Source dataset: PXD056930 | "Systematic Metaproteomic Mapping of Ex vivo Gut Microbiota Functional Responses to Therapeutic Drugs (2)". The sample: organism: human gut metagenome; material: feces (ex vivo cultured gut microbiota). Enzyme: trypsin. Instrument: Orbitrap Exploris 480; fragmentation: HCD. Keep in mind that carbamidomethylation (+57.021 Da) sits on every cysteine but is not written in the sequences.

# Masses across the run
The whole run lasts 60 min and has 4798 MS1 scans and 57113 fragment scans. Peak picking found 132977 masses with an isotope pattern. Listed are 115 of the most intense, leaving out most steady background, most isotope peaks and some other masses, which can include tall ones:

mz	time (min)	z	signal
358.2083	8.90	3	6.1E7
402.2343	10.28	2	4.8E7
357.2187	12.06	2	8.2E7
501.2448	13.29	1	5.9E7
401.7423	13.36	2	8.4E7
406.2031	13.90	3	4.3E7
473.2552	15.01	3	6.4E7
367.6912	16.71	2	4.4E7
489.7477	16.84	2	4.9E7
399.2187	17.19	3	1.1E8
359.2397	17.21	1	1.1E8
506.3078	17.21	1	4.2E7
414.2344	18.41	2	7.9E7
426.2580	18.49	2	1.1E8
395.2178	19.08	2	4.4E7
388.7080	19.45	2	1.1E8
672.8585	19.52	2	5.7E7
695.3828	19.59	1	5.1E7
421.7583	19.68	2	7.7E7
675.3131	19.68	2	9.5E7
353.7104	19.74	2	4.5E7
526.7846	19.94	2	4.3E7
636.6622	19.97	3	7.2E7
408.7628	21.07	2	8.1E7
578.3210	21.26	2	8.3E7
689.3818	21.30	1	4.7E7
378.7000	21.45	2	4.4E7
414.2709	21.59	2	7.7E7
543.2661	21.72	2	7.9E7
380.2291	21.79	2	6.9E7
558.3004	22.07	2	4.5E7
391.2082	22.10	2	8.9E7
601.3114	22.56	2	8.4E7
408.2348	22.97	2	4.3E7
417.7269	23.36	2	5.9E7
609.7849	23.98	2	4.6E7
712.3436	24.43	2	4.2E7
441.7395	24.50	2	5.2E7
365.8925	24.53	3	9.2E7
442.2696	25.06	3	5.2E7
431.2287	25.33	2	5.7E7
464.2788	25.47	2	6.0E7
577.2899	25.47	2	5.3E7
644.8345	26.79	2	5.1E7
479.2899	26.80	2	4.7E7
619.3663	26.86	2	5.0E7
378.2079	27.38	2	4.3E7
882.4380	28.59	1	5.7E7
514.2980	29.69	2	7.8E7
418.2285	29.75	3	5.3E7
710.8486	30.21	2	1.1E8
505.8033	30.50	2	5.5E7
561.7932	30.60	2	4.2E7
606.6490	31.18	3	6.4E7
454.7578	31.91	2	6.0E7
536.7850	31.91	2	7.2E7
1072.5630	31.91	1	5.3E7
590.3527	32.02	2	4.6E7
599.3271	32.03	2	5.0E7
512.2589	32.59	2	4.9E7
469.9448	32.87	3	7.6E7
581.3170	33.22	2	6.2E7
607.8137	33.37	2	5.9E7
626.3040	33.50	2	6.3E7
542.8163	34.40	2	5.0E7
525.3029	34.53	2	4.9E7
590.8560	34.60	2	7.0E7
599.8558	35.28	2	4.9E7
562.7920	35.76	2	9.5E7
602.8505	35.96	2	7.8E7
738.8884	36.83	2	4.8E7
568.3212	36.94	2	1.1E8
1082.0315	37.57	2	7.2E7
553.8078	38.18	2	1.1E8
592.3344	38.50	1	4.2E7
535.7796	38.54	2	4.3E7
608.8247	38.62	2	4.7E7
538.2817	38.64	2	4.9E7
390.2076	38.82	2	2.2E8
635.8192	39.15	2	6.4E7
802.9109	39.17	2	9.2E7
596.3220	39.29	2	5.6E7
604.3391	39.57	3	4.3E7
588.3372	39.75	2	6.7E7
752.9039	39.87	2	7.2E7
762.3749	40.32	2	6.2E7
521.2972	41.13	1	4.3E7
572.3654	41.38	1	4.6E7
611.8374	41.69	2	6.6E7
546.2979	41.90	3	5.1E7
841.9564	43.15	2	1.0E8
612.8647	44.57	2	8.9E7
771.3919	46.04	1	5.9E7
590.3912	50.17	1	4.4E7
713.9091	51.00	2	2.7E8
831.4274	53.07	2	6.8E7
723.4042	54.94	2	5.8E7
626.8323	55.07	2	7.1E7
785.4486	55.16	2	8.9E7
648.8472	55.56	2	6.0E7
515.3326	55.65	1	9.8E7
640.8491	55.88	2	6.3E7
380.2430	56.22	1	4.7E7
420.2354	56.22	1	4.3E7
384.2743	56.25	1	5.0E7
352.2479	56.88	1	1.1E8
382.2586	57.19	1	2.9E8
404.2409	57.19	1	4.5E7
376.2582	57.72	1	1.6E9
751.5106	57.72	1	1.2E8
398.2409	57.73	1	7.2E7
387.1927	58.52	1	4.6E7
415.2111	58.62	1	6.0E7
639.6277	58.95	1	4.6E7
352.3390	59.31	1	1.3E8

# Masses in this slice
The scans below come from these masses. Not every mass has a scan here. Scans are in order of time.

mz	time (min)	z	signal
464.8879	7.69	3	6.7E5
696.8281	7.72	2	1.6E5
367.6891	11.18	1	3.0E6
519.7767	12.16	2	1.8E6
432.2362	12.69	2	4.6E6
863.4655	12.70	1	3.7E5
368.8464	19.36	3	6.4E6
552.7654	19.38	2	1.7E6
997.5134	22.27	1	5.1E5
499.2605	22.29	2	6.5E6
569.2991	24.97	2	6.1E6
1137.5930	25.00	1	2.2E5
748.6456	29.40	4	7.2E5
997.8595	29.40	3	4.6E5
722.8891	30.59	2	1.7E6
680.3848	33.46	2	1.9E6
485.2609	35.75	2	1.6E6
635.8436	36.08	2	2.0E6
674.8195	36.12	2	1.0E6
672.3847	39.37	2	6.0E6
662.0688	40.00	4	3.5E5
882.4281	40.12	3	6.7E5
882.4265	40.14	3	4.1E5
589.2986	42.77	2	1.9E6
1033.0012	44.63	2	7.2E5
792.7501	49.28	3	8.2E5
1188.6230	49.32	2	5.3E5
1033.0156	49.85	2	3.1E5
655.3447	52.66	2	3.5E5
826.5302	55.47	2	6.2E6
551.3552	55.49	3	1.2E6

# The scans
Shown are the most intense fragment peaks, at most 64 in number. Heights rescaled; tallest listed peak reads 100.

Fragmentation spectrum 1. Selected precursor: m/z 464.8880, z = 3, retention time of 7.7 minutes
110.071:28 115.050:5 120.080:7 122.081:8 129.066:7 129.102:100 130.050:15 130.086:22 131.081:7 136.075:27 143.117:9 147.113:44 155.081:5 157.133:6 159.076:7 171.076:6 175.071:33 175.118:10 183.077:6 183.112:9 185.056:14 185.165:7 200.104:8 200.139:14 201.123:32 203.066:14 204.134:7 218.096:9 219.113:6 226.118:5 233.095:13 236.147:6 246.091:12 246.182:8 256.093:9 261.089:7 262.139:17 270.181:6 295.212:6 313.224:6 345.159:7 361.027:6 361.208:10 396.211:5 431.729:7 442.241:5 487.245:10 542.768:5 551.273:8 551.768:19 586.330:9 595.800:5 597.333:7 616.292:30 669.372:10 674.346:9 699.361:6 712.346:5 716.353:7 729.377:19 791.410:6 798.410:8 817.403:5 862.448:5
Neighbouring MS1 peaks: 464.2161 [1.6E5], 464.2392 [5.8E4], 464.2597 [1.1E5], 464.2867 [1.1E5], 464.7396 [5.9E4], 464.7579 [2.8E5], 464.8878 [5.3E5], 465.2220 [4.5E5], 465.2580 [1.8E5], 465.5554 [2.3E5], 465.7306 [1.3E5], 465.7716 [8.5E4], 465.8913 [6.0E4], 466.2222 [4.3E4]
Interpretation: DSAQEAGHHVVDK (prob. 0.99)
Ion assignments: 147.113 = y1 | 262.139 = y2 | 361.208 = y3 | 597.333 = y5 | 791.410 = y7 | 396.211 = y7(2+) | 862.448 = y8 | 431.729 = y8(2+) | 595.800 = y11(2+) | 203.066 = b2 | 129.102 = y1-H2O | 130.086 = y1-NH3 | 487.245 = y9-H2O(2+) | 551.273 = y10-H2O(2+) | 551.768 = y10-NH3(2+) | 185.056 = b2-H2O | 256.093 = b3-H2O | 175.071 = a2 | 110.071 = Imm-H

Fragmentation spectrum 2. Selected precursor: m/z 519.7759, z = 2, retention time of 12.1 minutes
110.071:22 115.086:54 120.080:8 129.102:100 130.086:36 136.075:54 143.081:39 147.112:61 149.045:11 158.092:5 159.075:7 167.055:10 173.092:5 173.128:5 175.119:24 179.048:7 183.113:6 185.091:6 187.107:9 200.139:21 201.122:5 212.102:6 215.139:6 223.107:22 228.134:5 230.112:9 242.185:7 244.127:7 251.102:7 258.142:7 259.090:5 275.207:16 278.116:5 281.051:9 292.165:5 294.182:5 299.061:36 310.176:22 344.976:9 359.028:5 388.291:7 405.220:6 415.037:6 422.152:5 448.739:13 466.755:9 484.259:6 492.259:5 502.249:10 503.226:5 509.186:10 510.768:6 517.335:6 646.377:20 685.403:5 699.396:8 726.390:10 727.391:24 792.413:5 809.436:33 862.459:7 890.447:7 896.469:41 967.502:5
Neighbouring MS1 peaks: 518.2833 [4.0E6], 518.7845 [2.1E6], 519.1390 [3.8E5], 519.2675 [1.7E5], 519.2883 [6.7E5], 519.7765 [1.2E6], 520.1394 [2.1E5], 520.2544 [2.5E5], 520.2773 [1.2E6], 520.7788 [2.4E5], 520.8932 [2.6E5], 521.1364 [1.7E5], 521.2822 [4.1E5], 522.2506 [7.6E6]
Interpretation: AASYEEIKK (prob. 0.99)
Ion assignments: 147.112 = y1 | 275.207 = y2 | 388.291 = y3 | 517.335 = y4 | 646.377 = y5 | 809.436 = y6 | 405.220 = y6(2+) | 896.469 = y7 | 448.739 = y7(2+) | 967.502 = y8 | 484.259 = y8(2+) | 143.081 = b2 | 230.112 = b3 | 129.102 = y1-H2O | 130.086 = y1-NH3 | 792.413 = y6-NH3 | 212.102 = b3-H2O | 115.086 = a2 | 510.768 = parent-H2O(2+) | 159.075 = internal-AS | 223.107 = internal-SY-CO | 242.185 = internal-IK | 251.102 = internal-SY | 259.090 = internal-EE | 422.152 = internal-YEE | 509.186 = internal-SYEE | 136.075 = Imm-Y

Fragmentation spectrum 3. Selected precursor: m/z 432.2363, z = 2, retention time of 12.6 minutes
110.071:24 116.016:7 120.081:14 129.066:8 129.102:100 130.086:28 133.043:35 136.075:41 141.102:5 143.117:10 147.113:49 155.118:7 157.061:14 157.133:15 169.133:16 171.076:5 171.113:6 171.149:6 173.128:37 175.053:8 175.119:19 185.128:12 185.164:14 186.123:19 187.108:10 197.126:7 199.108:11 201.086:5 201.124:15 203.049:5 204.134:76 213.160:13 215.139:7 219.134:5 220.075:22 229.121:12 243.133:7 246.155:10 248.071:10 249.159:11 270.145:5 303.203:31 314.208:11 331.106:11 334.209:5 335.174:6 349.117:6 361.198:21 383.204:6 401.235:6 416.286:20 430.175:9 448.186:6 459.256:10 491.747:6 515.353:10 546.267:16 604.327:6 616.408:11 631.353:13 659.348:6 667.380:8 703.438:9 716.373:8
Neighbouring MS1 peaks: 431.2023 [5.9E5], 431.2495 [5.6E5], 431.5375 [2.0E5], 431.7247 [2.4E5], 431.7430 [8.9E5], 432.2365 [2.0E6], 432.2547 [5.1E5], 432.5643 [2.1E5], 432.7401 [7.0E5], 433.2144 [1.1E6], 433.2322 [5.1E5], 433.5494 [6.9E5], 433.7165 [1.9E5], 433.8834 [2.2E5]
Interpretation: CSTVIVGK (prob. 0.99)
Ion assignments: 147.113 = y1 | 204.134 = y2 | 303.203 = y3 | 416.286 = y4 | 515.353 = y5 | 616.408 = y6 | 703.438 = y7 | 248.071 = b2 | 349.117 = b3 | 448.186 = b4 | 129.102 = y1-H2O | 130.086 = y1-NH3 | 186.123 = y2-H2O | 187.108 = y2-NH3 | 331.106 = b3-H2O | 430.175 = b4-H2O | 133.043 = a1 | 220.075 = a2 | 314.208 = internal-TVI

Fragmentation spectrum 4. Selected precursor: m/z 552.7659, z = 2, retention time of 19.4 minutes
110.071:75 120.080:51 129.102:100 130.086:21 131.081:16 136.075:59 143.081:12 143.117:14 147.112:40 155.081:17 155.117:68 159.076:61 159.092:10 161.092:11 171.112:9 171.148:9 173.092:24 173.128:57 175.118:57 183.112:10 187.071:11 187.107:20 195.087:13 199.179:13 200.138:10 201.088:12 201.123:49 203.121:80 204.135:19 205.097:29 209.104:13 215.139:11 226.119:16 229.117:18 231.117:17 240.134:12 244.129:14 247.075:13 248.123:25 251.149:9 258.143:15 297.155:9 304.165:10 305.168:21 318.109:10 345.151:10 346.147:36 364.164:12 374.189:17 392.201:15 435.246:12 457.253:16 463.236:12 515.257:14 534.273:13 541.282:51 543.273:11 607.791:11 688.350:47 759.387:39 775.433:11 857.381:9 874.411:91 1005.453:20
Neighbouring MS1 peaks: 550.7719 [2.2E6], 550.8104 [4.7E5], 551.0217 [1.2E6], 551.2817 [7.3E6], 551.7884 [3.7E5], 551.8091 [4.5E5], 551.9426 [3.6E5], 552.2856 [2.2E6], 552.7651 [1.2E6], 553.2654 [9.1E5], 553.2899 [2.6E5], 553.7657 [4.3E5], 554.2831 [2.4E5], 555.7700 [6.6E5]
Interpretation: VMDAFGTAHR (prob. 0.99)
Ion assignments: 175.118 = y1 | 541.282 = y5 | 688.350 = y6 | 759.387 = y7 | 874.411 = y8 | 1005.453 = y9 | 231.117 = b2 | 857.381 = y8-NH3 | 203.121 = a2 | 318.109 = internal-MDA | 110.071 = Imm-H | 120.080 = Imm-F

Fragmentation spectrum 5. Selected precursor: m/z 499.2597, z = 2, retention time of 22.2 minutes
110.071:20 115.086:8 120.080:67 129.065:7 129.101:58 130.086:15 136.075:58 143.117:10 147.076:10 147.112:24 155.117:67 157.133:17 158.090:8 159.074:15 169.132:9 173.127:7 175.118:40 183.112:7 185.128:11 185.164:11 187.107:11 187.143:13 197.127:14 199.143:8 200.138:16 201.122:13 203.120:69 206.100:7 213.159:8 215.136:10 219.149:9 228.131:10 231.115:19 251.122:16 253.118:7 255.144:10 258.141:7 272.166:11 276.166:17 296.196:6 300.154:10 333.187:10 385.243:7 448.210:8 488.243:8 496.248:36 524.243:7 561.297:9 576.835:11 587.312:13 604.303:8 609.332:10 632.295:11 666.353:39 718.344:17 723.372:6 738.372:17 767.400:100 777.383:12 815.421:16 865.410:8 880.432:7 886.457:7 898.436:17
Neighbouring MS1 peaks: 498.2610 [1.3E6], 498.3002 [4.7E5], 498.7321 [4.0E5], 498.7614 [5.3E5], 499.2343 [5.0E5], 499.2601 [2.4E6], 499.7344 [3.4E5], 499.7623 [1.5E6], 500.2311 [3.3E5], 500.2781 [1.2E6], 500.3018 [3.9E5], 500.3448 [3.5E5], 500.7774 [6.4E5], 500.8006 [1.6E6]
Interpretation: VMTGIYTGR (prob. 0.99)
Ion assignments: 175.118 = y1 | 333.187 = y3 | 496.248 = y4 | 609.332 = y5 | 666.353 = y6 | 767.400 = y7 | 898.436 = y8 | 231.115 = b2 | 158.090 = y1-NH3 | 880.432 = y8-H2O | 203.120 = a2 | 136.075 = Imm-Y

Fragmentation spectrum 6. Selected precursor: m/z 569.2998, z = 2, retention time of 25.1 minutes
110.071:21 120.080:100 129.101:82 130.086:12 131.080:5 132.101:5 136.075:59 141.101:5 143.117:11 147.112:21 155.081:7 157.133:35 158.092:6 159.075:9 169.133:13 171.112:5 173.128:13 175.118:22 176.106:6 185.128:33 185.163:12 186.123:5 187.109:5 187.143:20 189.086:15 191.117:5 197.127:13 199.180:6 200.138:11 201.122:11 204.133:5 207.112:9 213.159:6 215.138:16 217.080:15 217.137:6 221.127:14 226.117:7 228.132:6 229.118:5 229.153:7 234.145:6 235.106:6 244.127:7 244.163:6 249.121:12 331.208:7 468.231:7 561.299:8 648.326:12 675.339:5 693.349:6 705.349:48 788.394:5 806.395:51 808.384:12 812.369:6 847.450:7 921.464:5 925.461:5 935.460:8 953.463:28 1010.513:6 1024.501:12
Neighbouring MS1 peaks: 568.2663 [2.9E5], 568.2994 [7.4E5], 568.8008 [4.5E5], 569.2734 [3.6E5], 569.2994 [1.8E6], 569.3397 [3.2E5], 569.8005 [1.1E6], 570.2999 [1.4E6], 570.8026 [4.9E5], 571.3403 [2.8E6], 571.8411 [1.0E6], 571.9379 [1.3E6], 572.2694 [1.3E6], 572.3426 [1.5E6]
Interpretation: LAFTGSTEVGR (prob. 0.99)
Ion assignments: 175.118 = y1 | 331.208 = y3 | 561.299 = y5 | 648.326 = y6 | 705.349 = y7 | 806.395 = y8 | 953.463 = y9 | 1024.501 = y10 | 185.128 = b2 | 158.092 = y1-NH3 | 935.460 = y9-H2O | 468.231 = y9-H2O(2+) | 157.133 = a2 | 131.080 = internal-TG-CO | 159.075 = internal-TG | 189.086 = internal-ST | 201.122 = internal-EV-CO | 221.127 = internal-FT-CO | 229.118 = internal-EV | 249.121 = internal-FT | 120.080 = Imm-F

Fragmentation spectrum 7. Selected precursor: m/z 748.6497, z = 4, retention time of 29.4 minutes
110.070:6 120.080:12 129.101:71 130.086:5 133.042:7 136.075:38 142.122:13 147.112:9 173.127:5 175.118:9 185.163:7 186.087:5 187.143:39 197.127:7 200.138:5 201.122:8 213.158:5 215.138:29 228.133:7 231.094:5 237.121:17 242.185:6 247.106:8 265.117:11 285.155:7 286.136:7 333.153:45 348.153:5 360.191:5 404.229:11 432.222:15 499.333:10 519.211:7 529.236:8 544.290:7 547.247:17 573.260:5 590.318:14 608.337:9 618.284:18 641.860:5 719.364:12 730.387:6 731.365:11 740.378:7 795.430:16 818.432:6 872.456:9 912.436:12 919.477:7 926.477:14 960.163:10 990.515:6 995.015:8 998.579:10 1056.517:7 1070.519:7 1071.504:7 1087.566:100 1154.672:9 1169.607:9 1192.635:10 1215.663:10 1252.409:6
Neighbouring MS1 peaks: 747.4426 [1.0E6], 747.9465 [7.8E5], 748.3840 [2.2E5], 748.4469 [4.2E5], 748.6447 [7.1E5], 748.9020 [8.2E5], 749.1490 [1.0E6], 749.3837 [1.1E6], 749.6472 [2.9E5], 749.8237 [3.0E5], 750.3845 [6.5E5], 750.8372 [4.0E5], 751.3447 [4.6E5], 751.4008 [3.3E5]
Interpretation: ITYTEPGLKGDTATNTLKPATVESGATVR (prob. 0.90)
Ion assignments: 175.118 = y1 | 590.318 = y6 | 719.364 = y7 | 360.191 = y7(2+) | 818.432 = y8 | 919.477 = y9 | 990.515 = y10 | 1087.566 = y11 | 544.290 = y11(2+) | 1215.663 = y12 | 608.337 = y12(2+) | 995.015 = y20(2+) | 1192.635 = y24(2+) | 795.430 = y24(3+) | 926.477 = y27(3+) | 960.163 = y28(3+) | 215.138 = b2 | 197.127 = b2-H2O | 187.143 = a2 | 173.127 = internal-TV-CO | 201.122 = internal-TV | 231.094 = internal-TE | 237.121 = internal-TY-CO | 242.185 = internal-LK | 247.106 = internal-TY-H2O | 265.117 = internal-TY | 136.075 = Imm-Y

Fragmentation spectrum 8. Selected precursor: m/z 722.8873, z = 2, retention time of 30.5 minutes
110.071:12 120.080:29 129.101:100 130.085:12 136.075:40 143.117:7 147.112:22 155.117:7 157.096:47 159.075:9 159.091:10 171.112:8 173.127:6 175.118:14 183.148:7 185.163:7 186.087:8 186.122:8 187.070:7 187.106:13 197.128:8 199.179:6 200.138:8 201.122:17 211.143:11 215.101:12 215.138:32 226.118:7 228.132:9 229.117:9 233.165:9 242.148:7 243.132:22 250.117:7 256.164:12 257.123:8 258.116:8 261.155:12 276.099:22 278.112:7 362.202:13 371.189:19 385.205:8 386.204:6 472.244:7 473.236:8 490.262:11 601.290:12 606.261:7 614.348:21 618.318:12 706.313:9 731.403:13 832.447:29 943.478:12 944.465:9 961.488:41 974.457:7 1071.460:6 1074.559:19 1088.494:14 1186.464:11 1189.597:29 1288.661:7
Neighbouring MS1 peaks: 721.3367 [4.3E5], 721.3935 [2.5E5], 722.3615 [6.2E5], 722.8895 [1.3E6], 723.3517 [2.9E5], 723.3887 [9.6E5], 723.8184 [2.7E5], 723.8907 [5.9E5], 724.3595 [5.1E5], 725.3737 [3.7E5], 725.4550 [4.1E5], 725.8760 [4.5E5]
Interpretation: GVVDIETLQQTNK (prob. 0.99)
Ion assignments: 147.112 = y1 | 261.155 = y2 | 362.202 = y3 | 490.262 = y4 | 618.318 = y5 | 731.403 = y6 | 832.447 = y7 | 961.488 = y8 | 1074.559 = y9 | 1189.597 = y10 | 1288.661 = y11 | 157.096 = b2 | 256.164 = b3 | 371.189 = b4 | 130.085 = y1-NH3 | 472.244 = y4-H2O | 473.236 = y4-NH3 | 601.290 = y5-NH3 | 943.478 = y8-H2O | 944.465 = y8-NH3 | 129.101 = a2 | 187.106 = internal-VD-CO | 197.128 = internal-TL-H2O | 201.122 = internal-DI-CO | 215.101 = internal-VD | 215.138 = internal-TL | 229.117 = internal-DI | 242.148 = internal-LQ | 243.132 = internal-IE | 257.123 = internal-QQ

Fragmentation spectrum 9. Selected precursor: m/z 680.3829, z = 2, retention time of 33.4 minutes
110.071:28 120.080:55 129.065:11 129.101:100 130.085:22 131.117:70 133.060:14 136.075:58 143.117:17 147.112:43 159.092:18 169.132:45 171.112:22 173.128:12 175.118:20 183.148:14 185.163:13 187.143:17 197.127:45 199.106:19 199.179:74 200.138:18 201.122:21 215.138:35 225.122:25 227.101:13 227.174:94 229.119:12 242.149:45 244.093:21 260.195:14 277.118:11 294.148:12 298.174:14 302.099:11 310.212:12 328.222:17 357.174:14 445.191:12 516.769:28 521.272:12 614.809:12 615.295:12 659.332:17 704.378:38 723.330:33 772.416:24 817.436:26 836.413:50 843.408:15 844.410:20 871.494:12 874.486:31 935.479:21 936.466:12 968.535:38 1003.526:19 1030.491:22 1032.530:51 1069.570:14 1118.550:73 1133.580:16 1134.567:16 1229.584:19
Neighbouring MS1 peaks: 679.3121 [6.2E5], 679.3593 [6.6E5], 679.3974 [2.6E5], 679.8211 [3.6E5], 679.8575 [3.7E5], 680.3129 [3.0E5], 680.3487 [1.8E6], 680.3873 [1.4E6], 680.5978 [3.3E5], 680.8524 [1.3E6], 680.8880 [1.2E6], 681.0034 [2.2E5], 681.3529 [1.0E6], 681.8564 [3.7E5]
Interpretation: ILTPVLSDVQM[Oxidation]K (prob. 0.99)
Ion assignments: 147.112 = y1 | 294.148 = y2 | 521.272 = y4 | 723.330 = y6 | 836.413 = y7 | 935.479 = y8 | 1032.530 = y9 | 516.769 = y9(2+) | 1133.580 = y10 | 227.174 = b2 | 328.222 = b3 | 129.101 = y1-H2O | 130.085 = y1-NH3 | 277.118 = y2-NH3 | 659.332 = y6-CH4SO | 772.416 = y7-CH4SO | 968.535 = y9-CH4SO | 310.212 = b3-H2O | 199.179 = a2 | 298.174 = internal-TPV

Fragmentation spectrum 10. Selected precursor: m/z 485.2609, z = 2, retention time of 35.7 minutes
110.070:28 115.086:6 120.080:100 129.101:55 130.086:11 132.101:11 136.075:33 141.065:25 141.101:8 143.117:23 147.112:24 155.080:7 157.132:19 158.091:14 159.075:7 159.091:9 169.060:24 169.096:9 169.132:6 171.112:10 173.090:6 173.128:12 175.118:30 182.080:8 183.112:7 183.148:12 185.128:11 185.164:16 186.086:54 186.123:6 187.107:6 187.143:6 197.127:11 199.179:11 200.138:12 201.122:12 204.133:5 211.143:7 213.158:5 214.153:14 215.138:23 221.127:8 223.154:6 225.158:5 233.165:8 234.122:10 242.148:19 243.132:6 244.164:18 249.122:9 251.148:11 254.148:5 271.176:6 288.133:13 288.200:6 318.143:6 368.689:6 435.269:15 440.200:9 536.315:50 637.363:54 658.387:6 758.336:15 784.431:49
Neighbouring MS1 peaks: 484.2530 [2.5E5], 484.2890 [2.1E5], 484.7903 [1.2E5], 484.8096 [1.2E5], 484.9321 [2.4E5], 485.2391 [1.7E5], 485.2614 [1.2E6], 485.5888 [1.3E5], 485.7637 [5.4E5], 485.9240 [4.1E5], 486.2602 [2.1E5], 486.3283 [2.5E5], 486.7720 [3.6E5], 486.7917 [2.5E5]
Interpretation: ANFTTFIR (prob. 0.99)
Ion assignments: 175.118 = y1 | 288.200 = y2 | 435.269 = y3 | 536.315 = y4 | 637.363 = y5 | 784.431 = y6 | 186.086 = b2 | 271.176 = y2-NH3 | 169.060 = b2-NH3 | 158.091 = a2 | 120.080 = Imm-F

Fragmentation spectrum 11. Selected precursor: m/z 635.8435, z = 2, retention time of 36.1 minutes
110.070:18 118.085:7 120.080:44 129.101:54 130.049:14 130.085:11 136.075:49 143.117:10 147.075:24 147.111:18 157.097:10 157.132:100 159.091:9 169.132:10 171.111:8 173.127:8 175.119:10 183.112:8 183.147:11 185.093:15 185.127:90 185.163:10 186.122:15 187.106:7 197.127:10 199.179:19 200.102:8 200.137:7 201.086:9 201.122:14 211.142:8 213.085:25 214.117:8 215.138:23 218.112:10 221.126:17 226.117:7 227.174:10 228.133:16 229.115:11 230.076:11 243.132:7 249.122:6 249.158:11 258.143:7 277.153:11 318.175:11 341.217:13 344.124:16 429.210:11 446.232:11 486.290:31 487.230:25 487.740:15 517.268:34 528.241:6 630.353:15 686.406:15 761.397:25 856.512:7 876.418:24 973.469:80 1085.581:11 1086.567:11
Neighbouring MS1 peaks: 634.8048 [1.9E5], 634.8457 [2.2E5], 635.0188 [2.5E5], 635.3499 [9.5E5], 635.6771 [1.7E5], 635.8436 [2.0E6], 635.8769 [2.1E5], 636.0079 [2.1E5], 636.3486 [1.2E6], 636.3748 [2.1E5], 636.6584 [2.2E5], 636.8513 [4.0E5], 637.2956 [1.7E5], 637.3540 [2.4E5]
Interpretation: AIIPDMIAQGGGK (prob. 0.99)
Ion assignments: 147.111 = y1 | 318.175 = y4 | 446.232 = y5 | 517.268 = y6 | 630.353 = y7 | 761.397 = y8 | 876.418 = y9 | 973.469 = y10 | 185.127 = b2 | 129.101 = y1-H2O | 130.085 = y1-NH3 | 186.122 = y2-H2O | 187.106 = y2-NH3 | 429.210 = y5-NH3 | 157.132 = a2 | 344.124 = internal-PDM | 528.241 = internal-PDMIA
Likely also present: AINDGISLPIEK, 2+, precursor 635.36. Ions: 486.290 = y4 | 686.406 = y6 | 856.512 = y8 | 1085.581 = y10

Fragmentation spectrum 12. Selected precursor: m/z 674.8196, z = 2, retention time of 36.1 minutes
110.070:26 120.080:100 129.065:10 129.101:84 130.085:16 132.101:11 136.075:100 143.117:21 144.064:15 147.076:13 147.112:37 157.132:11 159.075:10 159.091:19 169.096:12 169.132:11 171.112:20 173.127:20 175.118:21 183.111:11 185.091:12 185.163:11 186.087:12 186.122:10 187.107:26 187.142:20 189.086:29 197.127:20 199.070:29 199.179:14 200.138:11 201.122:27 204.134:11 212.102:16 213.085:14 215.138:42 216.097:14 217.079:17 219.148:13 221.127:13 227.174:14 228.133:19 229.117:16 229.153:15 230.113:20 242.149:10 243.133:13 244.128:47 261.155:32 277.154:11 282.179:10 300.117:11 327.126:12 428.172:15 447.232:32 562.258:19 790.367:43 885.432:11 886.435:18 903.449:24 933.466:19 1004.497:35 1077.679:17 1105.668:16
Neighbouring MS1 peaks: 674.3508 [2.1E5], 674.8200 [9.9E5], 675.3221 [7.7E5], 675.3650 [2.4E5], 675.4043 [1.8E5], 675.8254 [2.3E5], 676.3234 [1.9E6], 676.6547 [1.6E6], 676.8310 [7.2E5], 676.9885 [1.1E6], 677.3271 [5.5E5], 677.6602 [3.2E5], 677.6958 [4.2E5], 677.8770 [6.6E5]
Interpretation: DTQTIDLDWGGK (prob. 0.99)
Ion assignments: 147.112 = y1 | 204.134 = y2 | 261.155 = y3 | 447.232 = y4 | 562.258 = y5 | 790.367 = y7 | 903.449 = y8 | 1004.497 = y9 | 217.079 = b2 | 129.101 = y1-H2O | 130.085 = y1-NH3 | 186.122 = y2-H2O | 187.107 = y2-NH3 | 244.128 = y3-NH3 | 885.432 = y8-H2O | 199.070 = b2-H2O | 327.126 = b3-H2O | 428.172 = b4-H2O | 189.086 = a2 | 159.091 = Imm-W

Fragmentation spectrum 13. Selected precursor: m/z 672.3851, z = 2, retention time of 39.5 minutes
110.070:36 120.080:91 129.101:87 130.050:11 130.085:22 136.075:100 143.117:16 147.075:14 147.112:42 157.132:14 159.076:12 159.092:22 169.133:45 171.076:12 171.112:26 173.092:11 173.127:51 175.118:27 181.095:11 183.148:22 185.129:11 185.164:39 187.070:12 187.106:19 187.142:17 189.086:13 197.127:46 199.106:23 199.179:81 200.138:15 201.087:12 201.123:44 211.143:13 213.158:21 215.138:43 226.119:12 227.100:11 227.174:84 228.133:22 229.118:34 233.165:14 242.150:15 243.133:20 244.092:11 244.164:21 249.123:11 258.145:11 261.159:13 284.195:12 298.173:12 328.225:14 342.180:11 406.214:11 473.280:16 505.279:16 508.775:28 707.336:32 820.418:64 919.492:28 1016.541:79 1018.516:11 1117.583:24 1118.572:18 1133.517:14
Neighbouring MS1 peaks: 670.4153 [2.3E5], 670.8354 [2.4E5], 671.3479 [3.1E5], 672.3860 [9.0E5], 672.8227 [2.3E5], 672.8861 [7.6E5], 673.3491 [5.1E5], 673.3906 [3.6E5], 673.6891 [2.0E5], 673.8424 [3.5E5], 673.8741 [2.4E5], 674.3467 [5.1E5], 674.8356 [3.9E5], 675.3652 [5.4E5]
Against scan 9, the neutral mass is about 16.00 Da lighter. The peaks in common include scan 9's b2, b3 and y1. Shifted by that mass: scan 9's y4 to 505.279, y6 to 707.336, y7 to 820.418, y8 to 919.492, y9 to 1016.541.
Interpretation: ILTPVLSDVQMK (prob. 0.99)
Ion assignments: 147.112 = y1 | 406.214 = y3 | 505.279 = y4 | 707.336 = y6 | 820.418 = y7 | 919.492 = y8 | 1016.541 = y9 | 508.775 = y9(2+) | 1117.583 = y10 | 227.174 = b2 | 328.225 = b3 | 129.101 = y1-H2O | 130.085 = y1-NH3 | 199.179 = a2 | 298.173 = internal-TPV

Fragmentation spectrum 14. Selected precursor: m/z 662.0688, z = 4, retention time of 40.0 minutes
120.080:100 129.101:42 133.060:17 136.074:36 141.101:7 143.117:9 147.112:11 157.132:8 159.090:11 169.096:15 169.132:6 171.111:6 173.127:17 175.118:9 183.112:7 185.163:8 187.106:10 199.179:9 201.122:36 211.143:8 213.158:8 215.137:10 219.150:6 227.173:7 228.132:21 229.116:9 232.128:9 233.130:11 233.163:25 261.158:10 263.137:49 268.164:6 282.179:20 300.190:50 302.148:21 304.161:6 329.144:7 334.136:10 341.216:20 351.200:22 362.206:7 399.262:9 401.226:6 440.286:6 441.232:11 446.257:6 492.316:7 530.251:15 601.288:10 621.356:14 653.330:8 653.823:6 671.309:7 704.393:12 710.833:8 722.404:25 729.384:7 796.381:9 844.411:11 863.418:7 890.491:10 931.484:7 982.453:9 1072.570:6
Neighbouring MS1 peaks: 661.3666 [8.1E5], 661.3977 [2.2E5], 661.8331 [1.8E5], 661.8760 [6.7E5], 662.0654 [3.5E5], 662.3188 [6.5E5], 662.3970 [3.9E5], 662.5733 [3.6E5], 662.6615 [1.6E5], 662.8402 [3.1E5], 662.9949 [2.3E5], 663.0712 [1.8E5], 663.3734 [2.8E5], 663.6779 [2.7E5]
Interpretation: YLALKGDADFMDYANIDKAPEER (prob. 0.90)
Ion assignments: 175.118 = y1 | 304.161 = y2 | 530.251 = y4 | 601.288 = y5 | 729.384 = y6 | 844.411 = y7 | 653.330 = y11(2+) | 710.833 = y12(2+) | 334.136 = internal-ADF | 120.080 = Imm-F | 136.074 = Imm-Y

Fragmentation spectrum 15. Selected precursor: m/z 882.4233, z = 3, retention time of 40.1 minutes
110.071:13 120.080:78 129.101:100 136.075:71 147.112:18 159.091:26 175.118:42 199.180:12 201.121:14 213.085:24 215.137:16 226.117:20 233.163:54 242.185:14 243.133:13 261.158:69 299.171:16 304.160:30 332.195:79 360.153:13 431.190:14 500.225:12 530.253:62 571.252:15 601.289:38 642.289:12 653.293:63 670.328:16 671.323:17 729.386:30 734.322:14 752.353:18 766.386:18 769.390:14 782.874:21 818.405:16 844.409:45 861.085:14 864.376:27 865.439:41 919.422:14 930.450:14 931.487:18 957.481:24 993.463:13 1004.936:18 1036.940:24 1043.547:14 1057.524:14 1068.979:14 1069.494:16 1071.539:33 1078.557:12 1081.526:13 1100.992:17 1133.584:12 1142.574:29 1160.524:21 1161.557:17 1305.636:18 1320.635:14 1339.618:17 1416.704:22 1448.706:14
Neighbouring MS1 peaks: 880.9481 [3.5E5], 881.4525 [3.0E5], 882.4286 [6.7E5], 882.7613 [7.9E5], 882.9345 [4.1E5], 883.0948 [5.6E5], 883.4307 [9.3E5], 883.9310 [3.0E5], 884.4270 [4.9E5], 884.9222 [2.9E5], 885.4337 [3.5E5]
Same neutral mass as scan 14, in a different charge state and at about the same time. Recurring here: scan 14's y1, y2, y4, y5, y6 and y7.
Interpretation: YLALKGDADFMDYANIDKAPEER (prob. 0.90)
Ion assignments: 175.118 = y1 | 304.160 = y2 | 530.253 = y4 | 601.289 = y5 | 729.386 = y6 | 844.409 = y7 | 1071.539 = y9 | 1142.574 = y10 | 1305.636 = y11 | 930.450 = b9-NH3 | 299.171 = internal-ANI | 120.080 = Imm-F | 136.075 = Imm-Y

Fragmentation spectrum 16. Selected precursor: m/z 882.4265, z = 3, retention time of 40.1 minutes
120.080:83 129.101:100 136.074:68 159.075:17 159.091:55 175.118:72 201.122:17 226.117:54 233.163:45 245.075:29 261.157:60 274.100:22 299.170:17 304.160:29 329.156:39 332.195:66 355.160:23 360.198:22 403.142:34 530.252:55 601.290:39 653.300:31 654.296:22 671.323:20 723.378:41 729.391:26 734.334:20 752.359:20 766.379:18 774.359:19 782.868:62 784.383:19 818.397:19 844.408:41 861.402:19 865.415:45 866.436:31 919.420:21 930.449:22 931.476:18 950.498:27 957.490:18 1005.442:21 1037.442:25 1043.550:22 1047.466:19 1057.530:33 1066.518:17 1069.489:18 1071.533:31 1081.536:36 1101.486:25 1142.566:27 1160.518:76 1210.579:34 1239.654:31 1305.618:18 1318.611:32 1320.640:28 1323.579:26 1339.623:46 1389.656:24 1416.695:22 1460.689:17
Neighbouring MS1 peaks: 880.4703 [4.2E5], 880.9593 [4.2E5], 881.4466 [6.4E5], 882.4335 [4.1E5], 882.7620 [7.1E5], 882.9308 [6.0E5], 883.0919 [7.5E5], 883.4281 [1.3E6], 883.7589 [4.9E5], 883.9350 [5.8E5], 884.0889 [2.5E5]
The same precursor as scan 15 and at about the same time. Shared peaks include that scan's y2, y4, y5, y6, y7, y9, y10 and y11.
Interpretation: YLALKGDADFMDYANIDKAPEER (prob. 0.90)
Ion assignments: 175.118 = y1 | 304.160 = y2 | 530.252 = y4 | 601.290 = y5 | 729.391 = y6 | 844.408 = y7 | 957.490 = y8 | 1071.533 = y9 | 1142.566 = y10 | 1305.618 = y11 | 930.449 = b9-NH3 | 1323.579 = b12-NH3 | 299.170 = internal-ANI | 120.080 = Imm-F | 136.074 = Imm-Y

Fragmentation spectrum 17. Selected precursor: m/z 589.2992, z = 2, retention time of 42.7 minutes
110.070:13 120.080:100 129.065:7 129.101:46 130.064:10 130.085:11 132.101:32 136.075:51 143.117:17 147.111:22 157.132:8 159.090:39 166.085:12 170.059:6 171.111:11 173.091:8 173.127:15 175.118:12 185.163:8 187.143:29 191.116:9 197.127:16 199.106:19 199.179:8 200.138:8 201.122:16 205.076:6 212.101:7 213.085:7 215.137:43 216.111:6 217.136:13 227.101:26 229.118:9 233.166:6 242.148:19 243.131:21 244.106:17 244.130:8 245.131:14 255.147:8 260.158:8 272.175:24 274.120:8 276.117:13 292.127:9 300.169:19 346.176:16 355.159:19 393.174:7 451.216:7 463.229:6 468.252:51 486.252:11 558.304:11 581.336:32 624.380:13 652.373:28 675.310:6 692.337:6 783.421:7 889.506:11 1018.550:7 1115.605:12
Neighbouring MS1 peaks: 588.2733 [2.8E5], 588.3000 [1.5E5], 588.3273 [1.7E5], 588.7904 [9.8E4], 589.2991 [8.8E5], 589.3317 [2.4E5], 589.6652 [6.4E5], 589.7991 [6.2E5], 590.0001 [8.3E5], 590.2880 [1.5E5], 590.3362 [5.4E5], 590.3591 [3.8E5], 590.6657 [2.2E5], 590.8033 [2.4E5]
Interpretation: WLYQTPEQI (prob. 0.80)
Ion assignments: 132.101 = y1 | 260.158 = y2 | 486.252 = y4 | 300.169 = b2 | 463.229 = b3 | 692.337 = b5 | 242.148 = y2-H2O | 243.131 = y2-NH3 | 675.310 = b5-NH3 | 272.175 = a2 | 355.159 = internal-PEQ | 393.174 = internal-YQT | 136.075 = Imm-Y | 159.090 = Imm-W

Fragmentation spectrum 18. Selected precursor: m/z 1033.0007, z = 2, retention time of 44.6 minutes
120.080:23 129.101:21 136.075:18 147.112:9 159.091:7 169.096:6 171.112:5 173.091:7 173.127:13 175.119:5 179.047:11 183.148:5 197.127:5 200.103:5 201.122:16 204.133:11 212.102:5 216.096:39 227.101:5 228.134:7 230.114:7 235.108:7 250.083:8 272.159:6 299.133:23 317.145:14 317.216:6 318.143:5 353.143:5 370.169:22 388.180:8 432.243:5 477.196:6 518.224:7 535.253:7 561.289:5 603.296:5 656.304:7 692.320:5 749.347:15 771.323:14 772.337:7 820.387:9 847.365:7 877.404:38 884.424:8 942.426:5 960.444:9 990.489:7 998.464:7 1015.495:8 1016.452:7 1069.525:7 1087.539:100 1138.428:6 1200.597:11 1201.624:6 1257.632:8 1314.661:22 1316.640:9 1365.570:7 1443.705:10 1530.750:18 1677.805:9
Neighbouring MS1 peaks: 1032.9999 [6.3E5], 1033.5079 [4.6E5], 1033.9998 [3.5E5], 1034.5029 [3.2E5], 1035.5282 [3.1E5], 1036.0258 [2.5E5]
Interpretation: no peptide assigned

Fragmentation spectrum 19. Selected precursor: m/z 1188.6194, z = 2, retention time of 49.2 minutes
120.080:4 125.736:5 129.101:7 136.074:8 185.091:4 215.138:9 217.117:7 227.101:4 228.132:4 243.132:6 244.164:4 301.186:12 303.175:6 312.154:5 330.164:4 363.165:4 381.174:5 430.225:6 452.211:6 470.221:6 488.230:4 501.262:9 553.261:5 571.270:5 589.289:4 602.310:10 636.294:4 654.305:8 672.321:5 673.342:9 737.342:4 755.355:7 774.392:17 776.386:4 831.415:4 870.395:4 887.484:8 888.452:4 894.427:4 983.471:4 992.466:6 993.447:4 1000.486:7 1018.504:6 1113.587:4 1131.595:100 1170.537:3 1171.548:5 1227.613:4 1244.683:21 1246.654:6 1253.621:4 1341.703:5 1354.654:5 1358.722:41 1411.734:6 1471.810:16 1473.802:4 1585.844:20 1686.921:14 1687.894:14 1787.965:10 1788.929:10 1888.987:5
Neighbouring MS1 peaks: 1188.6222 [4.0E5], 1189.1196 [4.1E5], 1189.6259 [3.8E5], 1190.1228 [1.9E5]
Interpretation: ELSSATTTNINLPFITATAEGPK (prob. 0.99)
Ion assignments: 244.164 = y2 | 301.186 = y3 | 430.225 = y4 | 501.262 = y5 | 602.310 = y6 | 673.342 = y7 | 774.392 = y8 | 887.484 = y9 | 1131.595 = y11 | 1244.683 = y12 | 1358.722 = y13 | 1471.810 = y14 | 1585.844 = y15 | 1686.921 = y16 | 1787.965 = y17 | 1888.987 = y18 | 243.132 = b2 | 330.164 = b3 | 488.230 = b5 | 589.289 = b6 | 1018.504 = b10 | 129.101 = y1-H2O | 1113.587 = y11-H2O | 1341.703 = y13-NH3 | 312.154 = b3-H2O | 470.221 = b5-H2O | 571.270 = b6-H2O | 672.321 = b7-H2O | 1000.486 = b10-H2O | 1227.613 = b12-H2O | 215.138 = a2 | 228.132 = internal-NI | 120.080 = Imm-F

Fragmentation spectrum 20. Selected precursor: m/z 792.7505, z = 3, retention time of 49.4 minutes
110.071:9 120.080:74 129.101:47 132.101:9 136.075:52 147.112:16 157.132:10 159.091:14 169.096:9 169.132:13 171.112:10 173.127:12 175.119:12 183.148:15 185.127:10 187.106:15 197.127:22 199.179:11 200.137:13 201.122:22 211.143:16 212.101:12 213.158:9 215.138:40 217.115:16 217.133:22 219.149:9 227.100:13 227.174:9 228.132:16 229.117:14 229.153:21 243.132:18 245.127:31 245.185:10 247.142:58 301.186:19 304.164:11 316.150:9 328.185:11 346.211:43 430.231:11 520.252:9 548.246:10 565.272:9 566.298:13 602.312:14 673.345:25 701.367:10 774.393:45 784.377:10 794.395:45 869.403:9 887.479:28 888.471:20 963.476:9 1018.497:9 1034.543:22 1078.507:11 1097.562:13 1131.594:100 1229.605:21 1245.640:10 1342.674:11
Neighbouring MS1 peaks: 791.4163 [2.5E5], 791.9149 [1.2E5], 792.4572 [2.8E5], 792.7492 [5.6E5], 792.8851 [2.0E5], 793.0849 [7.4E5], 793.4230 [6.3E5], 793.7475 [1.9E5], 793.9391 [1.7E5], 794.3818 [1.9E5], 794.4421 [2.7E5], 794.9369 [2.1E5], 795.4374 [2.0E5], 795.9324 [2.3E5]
The same neutral mass as scan 19, in a different charge state and at about the same time. Recurring here: that scan's b10, y3, y4, y6, y7, y8, y9 and y11.
Interpretation: ELSSATTTNINLPFITATAEGPK (prob. 0.99)
Ion assignments: 147.112 = y1 | 301.186 = y3 | 430.231 = y4 | 602.312 = y6 | 673.345 = y7 | 774.393 = y8 | 887.479 = y9 | 1034.543 = y10 | 1131.594 = y11 | 566.298 = y11(2+) | 243.132 = b2 | 1018.497 = b10 | 1245.640 = b12 | 1342.674 = b13 | 129.101 = y1-H2O | 215.138 = a2 | 120.080 = Imm-F

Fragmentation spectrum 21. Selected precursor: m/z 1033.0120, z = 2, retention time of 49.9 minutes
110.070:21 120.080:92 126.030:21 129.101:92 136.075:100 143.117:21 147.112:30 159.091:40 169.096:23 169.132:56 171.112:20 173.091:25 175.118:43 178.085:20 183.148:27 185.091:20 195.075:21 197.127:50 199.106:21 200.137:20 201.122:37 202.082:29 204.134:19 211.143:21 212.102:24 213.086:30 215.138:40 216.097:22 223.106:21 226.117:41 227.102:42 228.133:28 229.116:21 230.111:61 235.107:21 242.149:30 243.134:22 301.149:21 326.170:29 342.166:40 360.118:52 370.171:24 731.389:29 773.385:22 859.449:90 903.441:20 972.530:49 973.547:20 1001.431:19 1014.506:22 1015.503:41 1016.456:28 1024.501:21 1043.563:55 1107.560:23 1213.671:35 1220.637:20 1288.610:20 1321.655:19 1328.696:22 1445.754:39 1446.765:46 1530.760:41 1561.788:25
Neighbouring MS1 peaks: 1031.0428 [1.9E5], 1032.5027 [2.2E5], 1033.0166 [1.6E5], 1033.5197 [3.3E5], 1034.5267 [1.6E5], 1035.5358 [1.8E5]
Interpretation: no reliable match

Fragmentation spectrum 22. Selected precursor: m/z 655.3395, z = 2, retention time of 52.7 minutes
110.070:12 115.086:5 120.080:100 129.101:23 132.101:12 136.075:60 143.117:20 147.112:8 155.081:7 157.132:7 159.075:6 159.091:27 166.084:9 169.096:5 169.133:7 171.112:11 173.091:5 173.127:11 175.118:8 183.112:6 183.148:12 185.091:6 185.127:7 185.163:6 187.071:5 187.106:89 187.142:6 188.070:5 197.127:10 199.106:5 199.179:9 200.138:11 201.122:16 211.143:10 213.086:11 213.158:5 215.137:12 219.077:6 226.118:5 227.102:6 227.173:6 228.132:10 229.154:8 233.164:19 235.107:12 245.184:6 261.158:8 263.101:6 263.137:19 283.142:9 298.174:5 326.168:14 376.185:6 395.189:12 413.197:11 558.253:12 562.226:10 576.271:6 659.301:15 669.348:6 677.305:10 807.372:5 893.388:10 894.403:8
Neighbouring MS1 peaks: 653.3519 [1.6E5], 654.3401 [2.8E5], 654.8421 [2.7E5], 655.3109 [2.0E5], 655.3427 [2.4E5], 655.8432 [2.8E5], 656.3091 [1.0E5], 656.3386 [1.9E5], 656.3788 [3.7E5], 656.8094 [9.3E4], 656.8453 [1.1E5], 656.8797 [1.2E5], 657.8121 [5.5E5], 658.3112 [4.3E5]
Interpretation: unknown

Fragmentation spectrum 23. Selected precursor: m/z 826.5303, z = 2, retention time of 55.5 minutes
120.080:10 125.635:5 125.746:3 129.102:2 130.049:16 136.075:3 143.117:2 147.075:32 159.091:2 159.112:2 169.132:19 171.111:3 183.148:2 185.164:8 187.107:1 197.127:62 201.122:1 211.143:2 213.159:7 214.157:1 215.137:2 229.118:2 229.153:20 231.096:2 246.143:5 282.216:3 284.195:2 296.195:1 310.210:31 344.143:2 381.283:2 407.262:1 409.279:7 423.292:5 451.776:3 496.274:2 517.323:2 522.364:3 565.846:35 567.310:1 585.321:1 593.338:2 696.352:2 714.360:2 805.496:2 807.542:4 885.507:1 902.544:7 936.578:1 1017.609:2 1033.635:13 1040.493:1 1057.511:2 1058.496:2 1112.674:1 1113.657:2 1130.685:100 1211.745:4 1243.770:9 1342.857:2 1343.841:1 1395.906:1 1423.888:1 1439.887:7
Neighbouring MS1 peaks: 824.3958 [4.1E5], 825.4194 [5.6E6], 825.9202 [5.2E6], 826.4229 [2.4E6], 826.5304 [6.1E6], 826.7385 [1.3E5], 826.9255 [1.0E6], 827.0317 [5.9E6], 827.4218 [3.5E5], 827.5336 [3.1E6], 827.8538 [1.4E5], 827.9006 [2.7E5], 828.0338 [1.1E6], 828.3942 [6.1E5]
Interpretation: IVPVIPPELRPLVPL (prob. 0.99)
Ion assignments: 229.153 = y2 | 807.542 = y7 | 936.578 = y8 | 1033.635 = y9 | 517.323 = y9(2+) | 1130.685 = y10 | 565.846 = y10(2+) | 1243.770 = y11 | 1439.887 = y13 | 213.159 = b2 | 310.210 = b3 | 409.279 = b4 | 522.364 = b5 | 1211.745 = b11 | 1423.888 = b13 | 211.143 = y2-H2O | 423.292 = y4-H2O | 1112.674 = y10-H2O | 1113.657 = y10-NH3 | 185.164 = a2 | 282.216 = a3 | 381.283 = a4 | 1395.906 = a13 | 169.132 = internal-VP-CO | 197.127 = internal-VP | 296.195 = internal-VPV | 407.262 = internal-PVIP | 593.338 = internal-PPELR

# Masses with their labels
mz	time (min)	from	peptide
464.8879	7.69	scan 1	DSAQEAGHHVVDK
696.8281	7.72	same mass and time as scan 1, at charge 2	DSAQEAGHHVVDK
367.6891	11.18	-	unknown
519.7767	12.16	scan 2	AASYEEIKK
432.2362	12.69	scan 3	CSTVIVGK
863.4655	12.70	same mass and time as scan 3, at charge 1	CSTVIVGK
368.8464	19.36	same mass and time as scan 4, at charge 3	VMDAFGTAHR
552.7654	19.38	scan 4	VMDAFGTAHR
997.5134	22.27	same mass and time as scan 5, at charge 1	VMTGIYTGR
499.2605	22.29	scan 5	VMTGIYTGR
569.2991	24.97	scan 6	LAFTGSTEVGR
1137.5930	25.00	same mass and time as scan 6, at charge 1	LAFTGSTEVGR
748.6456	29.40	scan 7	ITYTEPGLKGDTATNTLKPATVESGATVR
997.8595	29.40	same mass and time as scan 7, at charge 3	ITYTEPGLKGDTATNTLKPATVESGATVR
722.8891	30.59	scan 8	GVVDIETLQQTNK
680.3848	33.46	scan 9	ILTPVLSDVQM[Oxidation]K
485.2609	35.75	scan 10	ANFTTFIR
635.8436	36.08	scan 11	AIIPDMIAQGGGK
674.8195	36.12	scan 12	DTQTIDLDWGGK
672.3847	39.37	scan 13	ILTPVLSDVQMK
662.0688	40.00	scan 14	YLALKGDADFMDYANIDKAPEER
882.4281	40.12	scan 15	YLALKGDADFMDYANIDKAPEER
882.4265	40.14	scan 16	YLALKGDADFMDYANIDKAPEER
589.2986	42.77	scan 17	WLYQTPEQI (uncertain)
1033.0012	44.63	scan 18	unknown
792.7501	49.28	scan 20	ELSSATTTNINLPFITATAEGPK
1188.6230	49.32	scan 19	ELSSATTTNINLPFITATAEGPK
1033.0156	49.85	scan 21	unknown
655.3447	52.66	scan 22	unknown
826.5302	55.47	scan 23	IVPVIPPELRPLVPL
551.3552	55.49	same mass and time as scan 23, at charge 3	IVPVIPPELRPLVPL